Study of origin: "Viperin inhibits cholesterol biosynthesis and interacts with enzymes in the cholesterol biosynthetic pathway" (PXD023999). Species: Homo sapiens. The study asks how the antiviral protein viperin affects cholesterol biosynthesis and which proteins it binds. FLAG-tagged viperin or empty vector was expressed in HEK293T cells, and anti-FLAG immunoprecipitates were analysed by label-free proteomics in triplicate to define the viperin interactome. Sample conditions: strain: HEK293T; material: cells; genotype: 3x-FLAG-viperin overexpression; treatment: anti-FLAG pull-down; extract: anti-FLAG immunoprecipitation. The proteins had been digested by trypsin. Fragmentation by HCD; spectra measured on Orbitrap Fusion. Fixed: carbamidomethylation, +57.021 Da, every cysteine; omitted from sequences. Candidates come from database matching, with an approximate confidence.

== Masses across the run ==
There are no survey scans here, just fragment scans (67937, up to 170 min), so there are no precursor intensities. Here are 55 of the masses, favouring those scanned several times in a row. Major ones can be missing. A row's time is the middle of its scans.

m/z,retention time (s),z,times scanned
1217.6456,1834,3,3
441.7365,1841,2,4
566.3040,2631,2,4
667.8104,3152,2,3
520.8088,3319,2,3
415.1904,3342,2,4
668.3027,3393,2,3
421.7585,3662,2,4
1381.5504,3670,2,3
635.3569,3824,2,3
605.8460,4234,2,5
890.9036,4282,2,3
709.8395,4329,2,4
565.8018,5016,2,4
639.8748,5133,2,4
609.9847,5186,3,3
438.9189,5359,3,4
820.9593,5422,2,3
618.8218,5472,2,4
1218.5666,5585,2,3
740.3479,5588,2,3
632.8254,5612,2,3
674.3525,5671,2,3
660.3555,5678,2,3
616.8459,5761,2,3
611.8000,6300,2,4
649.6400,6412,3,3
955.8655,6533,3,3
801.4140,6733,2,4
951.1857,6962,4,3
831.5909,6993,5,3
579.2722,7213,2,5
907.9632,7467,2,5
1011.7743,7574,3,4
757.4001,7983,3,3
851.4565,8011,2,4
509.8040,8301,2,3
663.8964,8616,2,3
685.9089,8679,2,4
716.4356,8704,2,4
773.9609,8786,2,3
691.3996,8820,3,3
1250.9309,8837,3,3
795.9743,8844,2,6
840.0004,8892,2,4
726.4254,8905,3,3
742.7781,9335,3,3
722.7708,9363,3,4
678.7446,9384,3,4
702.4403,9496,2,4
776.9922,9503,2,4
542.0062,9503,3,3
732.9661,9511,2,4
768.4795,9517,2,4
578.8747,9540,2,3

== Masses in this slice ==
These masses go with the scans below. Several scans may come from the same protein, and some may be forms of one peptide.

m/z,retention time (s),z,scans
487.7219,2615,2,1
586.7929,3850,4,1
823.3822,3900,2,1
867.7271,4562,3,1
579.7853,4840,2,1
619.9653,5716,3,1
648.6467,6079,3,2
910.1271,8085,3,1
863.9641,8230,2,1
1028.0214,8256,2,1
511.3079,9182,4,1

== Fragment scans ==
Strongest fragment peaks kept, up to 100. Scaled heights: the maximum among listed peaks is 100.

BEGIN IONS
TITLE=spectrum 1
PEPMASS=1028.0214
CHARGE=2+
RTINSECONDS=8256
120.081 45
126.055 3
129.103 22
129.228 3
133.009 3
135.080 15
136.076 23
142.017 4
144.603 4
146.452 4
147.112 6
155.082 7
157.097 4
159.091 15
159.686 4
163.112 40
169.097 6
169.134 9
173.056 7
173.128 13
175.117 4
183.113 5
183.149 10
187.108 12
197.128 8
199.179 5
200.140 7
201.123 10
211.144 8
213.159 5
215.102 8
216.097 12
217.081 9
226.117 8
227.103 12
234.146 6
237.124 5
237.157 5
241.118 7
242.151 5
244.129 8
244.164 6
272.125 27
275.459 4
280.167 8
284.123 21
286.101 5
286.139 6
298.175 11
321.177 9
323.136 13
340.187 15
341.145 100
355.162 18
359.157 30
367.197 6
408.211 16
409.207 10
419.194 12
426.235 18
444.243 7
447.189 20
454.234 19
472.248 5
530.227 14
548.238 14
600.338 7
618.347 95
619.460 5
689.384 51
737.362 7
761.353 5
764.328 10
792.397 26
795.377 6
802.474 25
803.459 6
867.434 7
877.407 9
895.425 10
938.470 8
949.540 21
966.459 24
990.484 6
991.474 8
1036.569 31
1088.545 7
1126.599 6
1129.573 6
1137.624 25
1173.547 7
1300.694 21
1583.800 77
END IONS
Peaks accounted for: 147.112 y1, 234.146 y2, 321.177 y3, 408.211 y4, 618.347 y6, 689.384 y7, 802.474 y8, 949.540 y9, 1036.569 y10, 1137.624 y11, 1300.694 y12, 1583.800 y15, 792.397 y15++, 173.056 b2, 272.125 b3, 359.157 b4, 472.248 b5, 129.103 y1-H2O, 600.338 y6-H2O, 341.145 b4-H2O, 454.234 b5-H2O, 244.129 a3, 155.082 int. PG, 157.097 int. GV, 169.097 int. AP, 173.128 int. SI-CO, 183.113 int. SI-H2O, 183.149 int. IP-CO, 187.108 int. VS, 201.123 int. SI, 211.144 int. IP, 280.167 int. SIP-H2O, 284.123 int. PGE, 298.175 int. SIP, 447.189 int. PGEY, 548.238 int. PGEYT, 120.081 immonium F, 136.076 immonium Y
Suggested sequence: DGVSIPGEYTSFLAPISSSK - secure
From: Protein arginine N-methyltransferase 5 (PRMT5, O14744)

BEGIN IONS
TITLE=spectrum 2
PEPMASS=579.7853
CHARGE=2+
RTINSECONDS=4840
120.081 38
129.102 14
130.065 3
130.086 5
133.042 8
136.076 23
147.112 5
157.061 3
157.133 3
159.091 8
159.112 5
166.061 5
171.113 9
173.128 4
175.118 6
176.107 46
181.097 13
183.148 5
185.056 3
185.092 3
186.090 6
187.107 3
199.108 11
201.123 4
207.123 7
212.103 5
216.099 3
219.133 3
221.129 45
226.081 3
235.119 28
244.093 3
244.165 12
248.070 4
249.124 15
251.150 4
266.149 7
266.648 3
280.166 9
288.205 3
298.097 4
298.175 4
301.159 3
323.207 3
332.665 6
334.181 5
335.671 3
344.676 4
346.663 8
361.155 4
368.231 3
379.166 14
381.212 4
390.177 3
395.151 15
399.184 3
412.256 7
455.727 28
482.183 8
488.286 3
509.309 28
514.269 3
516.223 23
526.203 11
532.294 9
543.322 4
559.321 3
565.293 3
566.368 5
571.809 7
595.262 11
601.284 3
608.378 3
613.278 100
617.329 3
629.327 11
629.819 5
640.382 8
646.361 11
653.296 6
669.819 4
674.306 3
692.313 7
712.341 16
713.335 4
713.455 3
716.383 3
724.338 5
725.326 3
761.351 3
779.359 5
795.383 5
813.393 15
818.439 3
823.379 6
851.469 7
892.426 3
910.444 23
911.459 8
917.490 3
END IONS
Peaks accounted for: 219.133 y2, 379.166 y3, 516.223 y4, 613.278 y5, 712.341 y6, 813.393 y7, 910.444 y8, 455.727 y8++, 249.124 b2, 201.123 y2-H2O, 361.155 y3-H2O, 595.262 y5-H2O, 795.383 y7-H2O, 892.426 y8-H2O, 221.129 a2, 280.166 int. PTV-H2O, 298.175 int. PTV, 395.151 int. PHC, 482.183 int. PHCS, 120.081 immonium F, 133.042 immonium C(cam)
Suggested sequence: FTPTVPHCSL - secure
From: Cytosolic iron-sulfur assembly component 2A (CIAO2A, Q9H5X1)

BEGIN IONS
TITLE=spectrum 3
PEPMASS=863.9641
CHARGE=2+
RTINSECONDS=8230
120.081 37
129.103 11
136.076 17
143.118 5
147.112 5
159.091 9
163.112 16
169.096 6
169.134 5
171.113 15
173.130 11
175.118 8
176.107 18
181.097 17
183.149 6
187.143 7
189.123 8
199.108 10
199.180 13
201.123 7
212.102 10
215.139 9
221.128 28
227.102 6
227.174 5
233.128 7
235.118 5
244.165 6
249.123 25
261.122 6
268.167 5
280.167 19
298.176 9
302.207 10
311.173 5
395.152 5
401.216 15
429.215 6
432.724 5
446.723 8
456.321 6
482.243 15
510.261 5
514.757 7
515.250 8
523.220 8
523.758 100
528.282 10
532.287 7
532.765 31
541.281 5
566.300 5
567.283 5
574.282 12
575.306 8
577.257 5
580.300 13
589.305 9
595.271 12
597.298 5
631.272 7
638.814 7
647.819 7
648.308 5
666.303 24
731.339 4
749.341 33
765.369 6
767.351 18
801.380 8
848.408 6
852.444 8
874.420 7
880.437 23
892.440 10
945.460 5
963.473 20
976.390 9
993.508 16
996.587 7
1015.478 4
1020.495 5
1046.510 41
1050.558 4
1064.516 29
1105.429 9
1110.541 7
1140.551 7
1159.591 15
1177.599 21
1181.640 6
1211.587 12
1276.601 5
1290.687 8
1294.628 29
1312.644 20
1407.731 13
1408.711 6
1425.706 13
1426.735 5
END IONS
Peaks accounted for: 189.123 y2, 302.207 y3, 1181.640 y11, 249.123 b2, 1140.551 b10, 1211.587 b11, 1312.644 b12, 171.113 y2-H2O, 429.215 b4-H2O, 528.282 b5-H2O, 1294.628 b12-H2O, 647.819 b12-H2O++, 221.128 a2, 120.081 immonium F
Suggested sequence: FTPTVPHCSLATLIGL - probable
From: Cytosolic iron-sulfur assembly component 2A (CIAO2A, Q9H5X1)

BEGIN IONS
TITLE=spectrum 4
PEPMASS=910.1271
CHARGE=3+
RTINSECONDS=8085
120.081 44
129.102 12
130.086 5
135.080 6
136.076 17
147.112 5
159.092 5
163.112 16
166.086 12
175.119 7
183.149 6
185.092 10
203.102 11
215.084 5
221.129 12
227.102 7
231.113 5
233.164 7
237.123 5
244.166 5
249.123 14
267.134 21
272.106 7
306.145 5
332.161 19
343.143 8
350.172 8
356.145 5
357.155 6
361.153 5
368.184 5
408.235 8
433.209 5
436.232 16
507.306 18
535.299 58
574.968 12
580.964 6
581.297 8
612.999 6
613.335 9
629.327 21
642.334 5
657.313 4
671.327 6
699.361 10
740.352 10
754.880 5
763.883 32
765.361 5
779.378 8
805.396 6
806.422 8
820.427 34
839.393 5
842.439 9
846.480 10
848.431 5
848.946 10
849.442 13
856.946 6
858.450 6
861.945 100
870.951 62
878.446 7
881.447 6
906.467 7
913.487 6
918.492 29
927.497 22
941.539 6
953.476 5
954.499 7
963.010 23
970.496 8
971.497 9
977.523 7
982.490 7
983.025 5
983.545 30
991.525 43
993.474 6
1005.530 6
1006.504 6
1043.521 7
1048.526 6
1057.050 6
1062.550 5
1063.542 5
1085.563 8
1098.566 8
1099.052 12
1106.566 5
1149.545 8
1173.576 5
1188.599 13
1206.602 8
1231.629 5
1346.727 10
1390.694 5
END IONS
Peaks accounted for: 166.086 y1, 267.134 y2, 368.184 y3, 436.232 b4, 535.299 b5, 846.480 b8, 983.545 b9, 699.361 b13++, 763.883 b14++, 820.427 b15++, 870.951 b16++, 927.497 b17++, 963.010 b18++, 991.525 b19++, 1057.050 b20++, 1231.629 b23++, 249.123 y2-H2O, 350.172 y3-H2O, 1206.602 y22-H2O++, 754.880 b14-H2O++, 861.945 b16-H2O++, 918.492 b17-H2O++, 954.499 b18-NH3++, 983.025 b19-NH3++, 1048.526 b20-NH3++, 1098.566 b21-H2O++, 1099.052 b21-NH3++, 408.235 a4, 507.306 a5, 185.092 int. TT-H2O, 203.102 int. TT, 361.153 int. AGMT, 657.313 int. PTSEEL, 120.081 immonium F
Suggested sequence: LGQHVPTLHPTSEELTIAGMTFTTF - secure
From: Small COPII coat GTPase SAR1A (SAR1A, Q9NR31) (or a close relative)

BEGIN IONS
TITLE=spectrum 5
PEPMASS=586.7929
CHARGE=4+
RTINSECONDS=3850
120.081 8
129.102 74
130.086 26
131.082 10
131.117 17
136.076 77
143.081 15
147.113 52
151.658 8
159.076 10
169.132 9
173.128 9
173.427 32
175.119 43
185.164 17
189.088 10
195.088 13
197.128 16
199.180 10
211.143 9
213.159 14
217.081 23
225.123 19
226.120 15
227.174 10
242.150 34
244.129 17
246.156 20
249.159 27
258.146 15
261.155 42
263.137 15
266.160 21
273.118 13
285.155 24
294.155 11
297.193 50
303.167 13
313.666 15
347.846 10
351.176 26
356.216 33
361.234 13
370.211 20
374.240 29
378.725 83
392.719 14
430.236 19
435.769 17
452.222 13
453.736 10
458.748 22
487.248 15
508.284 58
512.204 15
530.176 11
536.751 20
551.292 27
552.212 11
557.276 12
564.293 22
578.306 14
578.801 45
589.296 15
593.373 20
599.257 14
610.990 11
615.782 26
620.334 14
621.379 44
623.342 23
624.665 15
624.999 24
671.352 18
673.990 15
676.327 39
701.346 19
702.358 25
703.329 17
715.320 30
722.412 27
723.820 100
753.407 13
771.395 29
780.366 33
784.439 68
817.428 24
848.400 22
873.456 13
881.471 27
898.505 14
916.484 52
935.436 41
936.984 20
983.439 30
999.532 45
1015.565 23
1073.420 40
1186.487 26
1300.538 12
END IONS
Peaks accounted for: 147.113 y1, 261.155 y2, 131.082 y2++, 374.240 y3, 848.400 y7, 935.436 y8, 536.751 y9++, 615.782 y11++, 723.820 y13++, 780.366 y14++, 266.160 b2, 508.284 b4, 621.379 b5, 784.439 b6, 392.719 b6++, 129.102 y1-H2O, 130.086 y1-NH3, 244.129 y2-NH3, 715.320 y13-NH3++, 361.234 b3-H2O, 593.373 a5, 356.216 int. LEI, 136.076 immonium Y
Suggested sequence: HKLEIYISEGTHSTEEDINK at M+1 - secure
From: Cytosolic iron-sulfur assembly component 2A (CIAO2A, Q9H5X1)

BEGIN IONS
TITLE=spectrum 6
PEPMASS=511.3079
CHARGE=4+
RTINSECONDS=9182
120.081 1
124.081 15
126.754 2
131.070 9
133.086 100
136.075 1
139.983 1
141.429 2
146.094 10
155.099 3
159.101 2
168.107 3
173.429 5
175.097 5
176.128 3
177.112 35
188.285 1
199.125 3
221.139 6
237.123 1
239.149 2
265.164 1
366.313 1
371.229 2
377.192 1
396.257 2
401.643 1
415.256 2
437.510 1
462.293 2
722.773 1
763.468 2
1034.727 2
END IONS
Peaks accounted for: no assignments
Suggested sequence: unknown

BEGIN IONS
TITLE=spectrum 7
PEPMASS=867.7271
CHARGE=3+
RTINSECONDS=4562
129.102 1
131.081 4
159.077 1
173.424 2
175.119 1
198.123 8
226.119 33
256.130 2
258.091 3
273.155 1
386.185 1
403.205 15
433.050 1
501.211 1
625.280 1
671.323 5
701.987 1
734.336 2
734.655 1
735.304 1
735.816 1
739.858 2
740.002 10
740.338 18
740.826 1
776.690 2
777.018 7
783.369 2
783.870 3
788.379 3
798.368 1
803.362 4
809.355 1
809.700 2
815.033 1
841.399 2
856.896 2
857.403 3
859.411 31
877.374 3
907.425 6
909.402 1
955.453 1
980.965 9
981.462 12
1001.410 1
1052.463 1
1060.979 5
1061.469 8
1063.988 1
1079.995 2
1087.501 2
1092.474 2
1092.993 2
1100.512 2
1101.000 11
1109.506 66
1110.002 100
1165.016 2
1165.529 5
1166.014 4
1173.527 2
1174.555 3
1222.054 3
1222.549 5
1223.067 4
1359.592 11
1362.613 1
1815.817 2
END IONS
Peaks accounted for: 175.119 y1, 403.205 y3, 859.411 y7, 671.323 y11++, 739.858 y12++, 783.369 y13++, 856.896 y14++, 907.425 y15++, 980.965 y16++, 1060.979 y17++, 1109.506 y18++, 1173.527 y19++, 1222.054 y20++, 159.077 b2, 256.130 b3, 386.185 y3-NH3, 501.211 y4-NH3, 841.399 y7-H2O, 1052.463 y17-NH3++, 1100.512 y18-H2O++, 1101.000 y18-NH3++, 1165.016 y19-NH3++, 131.081 a2, 783.870 y13++ 13C, 857.403 y14++ 13C, 981.462 y16++ 13C, 1110.002 y18++ 13C, 1222.549 y20++ 13C
Suggested sequence: SAPQPCFTFSHPNRDPMIDNNR - secure
From: Protein arginine N-methyltransferase 5 (PRMT5, O14744)

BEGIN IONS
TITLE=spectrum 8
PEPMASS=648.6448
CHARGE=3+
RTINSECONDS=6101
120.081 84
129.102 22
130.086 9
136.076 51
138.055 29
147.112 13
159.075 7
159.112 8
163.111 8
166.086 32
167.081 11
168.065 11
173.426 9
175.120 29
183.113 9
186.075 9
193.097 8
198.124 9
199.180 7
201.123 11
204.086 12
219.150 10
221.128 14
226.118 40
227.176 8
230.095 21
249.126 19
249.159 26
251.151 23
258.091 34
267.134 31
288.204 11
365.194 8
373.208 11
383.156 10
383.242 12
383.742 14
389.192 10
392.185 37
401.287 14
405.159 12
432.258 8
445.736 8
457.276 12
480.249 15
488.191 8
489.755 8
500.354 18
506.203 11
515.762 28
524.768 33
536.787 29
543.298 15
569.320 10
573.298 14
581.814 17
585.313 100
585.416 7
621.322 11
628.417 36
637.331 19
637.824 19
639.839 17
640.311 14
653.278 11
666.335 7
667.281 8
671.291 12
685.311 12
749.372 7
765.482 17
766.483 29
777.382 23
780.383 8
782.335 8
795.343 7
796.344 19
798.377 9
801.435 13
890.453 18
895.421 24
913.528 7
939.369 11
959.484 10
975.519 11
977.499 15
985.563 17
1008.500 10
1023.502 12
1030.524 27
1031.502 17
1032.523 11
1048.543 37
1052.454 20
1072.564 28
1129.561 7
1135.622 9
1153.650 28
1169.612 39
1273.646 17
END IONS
Peaks accounted for: 166.086 y1, 267.134 y2, 671.291 y5, 251.151 b2, 365.194 b3, 777.382 b6, 389.192 b6++, 890.453 b7, 445.736 b7++, 977.499 b8, 1048.543 b9, 524.768 b9++, 573.298 b10++, 1273.646 b11, 637.331 b11++, 249.126 y2-H2O, 653.278 y5-H2O, 959.484 b8-H2O, 480.249 b8-H2O++, 1030.524 b9-H2O, 1031.502 b9-NH3, 515.762 b9-H2O++, 405.159 int. PCF, 120.081 immonium F
Suggested sequence: LHNFHQLSAPQPCFTF - secure
From: Protein arginine N-methyltransferase 5 (PRMT5, O14744)

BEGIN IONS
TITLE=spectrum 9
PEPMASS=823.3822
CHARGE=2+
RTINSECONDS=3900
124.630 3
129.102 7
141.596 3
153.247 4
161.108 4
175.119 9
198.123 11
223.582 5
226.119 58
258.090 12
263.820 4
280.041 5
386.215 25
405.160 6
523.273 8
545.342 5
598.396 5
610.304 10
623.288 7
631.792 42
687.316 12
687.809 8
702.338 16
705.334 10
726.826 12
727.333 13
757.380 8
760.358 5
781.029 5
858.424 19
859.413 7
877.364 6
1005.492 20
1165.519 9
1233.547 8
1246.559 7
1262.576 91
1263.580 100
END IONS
Peaks accounted for: 175.119 y1, 386.215 y3, 523.273 y4, 610.304 y5, 757.380 y6, 858.424 y7, 1005.492 y8, 1165.519 y9, 1262.576 y10, 631.792 y10++, 687.316 y11-NH3++, 198.123 int. PQ-CO, 226.119 int. PQ, 258.090 int. PC, 405.160 int. PCF, 1263.580 y10 13C
Suggested sequence: SAPQPCFTFSHPNR - secure
From: Protein arginine N-methyltransferase 5 (PRMT5, O14744)

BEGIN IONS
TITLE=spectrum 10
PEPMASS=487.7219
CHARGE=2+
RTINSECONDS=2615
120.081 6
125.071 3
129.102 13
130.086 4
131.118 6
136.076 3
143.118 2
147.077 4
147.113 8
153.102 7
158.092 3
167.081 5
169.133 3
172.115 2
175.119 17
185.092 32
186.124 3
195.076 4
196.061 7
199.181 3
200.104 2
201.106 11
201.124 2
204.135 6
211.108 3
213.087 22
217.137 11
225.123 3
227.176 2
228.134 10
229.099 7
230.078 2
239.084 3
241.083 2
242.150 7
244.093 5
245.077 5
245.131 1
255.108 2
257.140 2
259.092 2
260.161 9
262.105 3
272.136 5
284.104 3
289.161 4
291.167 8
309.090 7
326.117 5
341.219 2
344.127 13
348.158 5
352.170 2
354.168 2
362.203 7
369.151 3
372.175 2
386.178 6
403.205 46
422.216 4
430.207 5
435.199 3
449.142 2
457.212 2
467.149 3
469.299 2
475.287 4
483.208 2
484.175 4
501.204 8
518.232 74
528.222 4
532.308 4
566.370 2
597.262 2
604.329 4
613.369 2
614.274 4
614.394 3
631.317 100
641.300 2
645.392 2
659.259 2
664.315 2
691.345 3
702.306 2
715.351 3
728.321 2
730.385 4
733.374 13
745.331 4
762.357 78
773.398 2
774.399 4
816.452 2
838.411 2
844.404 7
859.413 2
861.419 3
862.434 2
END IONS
Against scan 7, this peptide measures about 1626.73 Da lighter. Recurring here: scan 7's y1, y3 and y7.
Peaks accounted for: 175.119 y1, 289.161 y2, 403.205 y3, 518.232 y4, 631.317 y5, 762.357 y6, 859.413 y7, 430.207 y7++, 213.087 b2, 344.127 b3, 457.212 b4, 158.092 y1-NH3, 272.136 y2-NH3, 386.178 y3-NH3, 501.204 y4-NH3, 745.331 y6-NH3, 195.076 b2-H2O, 326.117 b3-H2O, 185.092 a2, 201.106 int. PM-CO, 217.137 int. MI-CO, 229.099 int. PM, 230.078 int. DN, 245.131 int. MI
Suggested sequence: DPMIDNNR - secure
From: Protein arginine N-methyltransferase 5 (PRMT5, O14744)

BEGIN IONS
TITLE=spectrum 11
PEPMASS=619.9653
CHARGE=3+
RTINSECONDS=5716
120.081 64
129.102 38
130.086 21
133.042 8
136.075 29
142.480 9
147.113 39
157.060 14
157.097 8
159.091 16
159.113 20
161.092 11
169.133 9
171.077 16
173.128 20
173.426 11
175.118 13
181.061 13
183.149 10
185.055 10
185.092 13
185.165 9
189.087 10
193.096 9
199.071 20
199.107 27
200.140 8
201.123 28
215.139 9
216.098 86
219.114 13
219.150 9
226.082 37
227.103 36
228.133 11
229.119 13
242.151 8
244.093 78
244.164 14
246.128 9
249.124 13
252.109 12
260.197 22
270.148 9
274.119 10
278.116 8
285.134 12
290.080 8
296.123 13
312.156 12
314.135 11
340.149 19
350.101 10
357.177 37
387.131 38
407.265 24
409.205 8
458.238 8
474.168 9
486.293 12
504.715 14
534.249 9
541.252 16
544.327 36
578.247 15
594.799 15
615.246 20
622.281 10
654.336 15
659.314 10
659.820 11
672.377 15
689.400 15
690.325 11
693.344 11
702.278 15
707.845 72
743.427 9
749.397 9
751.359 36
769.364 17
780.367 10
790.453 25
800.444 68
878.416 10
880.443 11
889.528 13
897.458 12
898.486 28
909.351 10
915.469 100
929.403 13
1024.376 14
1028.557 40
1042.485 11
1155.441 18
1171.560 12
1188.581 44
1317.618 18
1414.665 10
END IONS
Peaks accounted for: 147.113 y1, 260.197 y2, 407.265 y3, 544.327 y4, 672.377 y5, 743.427 y6, 800.444 y7, 915.469 y8, 458.238 y8++, 1028.557 y9, 1188.581 y10, 594.799 y10++, 1317.618 y11, 659.314 y11++, 1414.665 y12, 707.845 y12++, 751.359 y13++, 244.093 b2, 357.177 b3, 541.252 b5, 129.102 y1-H2O, 130.086 y1-NH3, 897.458 y8-H2O, 1171.560 y10-NH3, 226.082 b2-H2O, 340.149 b3-NH3, 216.098 a2, 157.097 int. SP-CO, 173.128 int. LS-CO, 185.092 int. SP, 199.107 int. PE-CO, 201.123 int. LS, 227.103 int. PE, 229.119 int. LD, 285.134 int. HF, 290.080 int. EC, 296.123 int. SPE-H2O, 314.135 int. SPE, 387.131 int. PEC, 474.168 int. SPEC, 615.246 int. PECLD, 120.081 immonium F, 133.042 immonium C(cam), 659.820 y11++ 13C
Suggested sequence: NELSPECLDGAQHFLK - secure
From: Protein arginine N-methyltransferase 5 (PRMT5, O14744)

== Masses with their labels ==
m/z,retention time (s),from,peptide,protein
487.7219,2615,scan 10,DPMIDNNR,PRMT5
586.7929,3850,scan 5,HKLEIYISEGTHSTEEDINK at M+1,CIAO2A
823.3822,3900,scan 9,SAPQPCFTFSHPNR,PRMT5
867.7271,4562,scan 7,SAPQPCFTFSHPNRDPMIDNNR,PRMT5
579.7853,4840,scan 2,FTPTVPHCSL,CIAO2A
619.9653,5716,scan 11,NELSPECLDGAQHFLK,PRMT5
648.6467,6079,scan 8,LHNFHQLSAPQPCFTF,PRMT5
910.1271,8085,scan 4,LGQHVPTLHPTSEELTIAGMTFTTF,SAR1A (or a close relative)
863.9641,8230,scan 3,FTPTVPHCSLATLIGL,CIAO2A
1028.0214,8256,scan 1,DGVSIPGEYTSFLAPISSSK,PRMT5
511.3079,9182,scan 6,not assigned,-

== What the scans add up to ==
- Scans 1, 7, 8, 9, 10 and 11: 6 peptides of Protein arginine N-methyltransferase 5 (PRMT5, O14744). These scans cover residues 443-458, 460-479 and 506-534 of its 637 residues.
- Scans 2, 3 and 5: 3 peptides of Cytosolic iron-sulfur assembly component 2A (CIAO2A, Q9H5X1). These scans cover residues 83-98 and 112-131 of its 160 residues.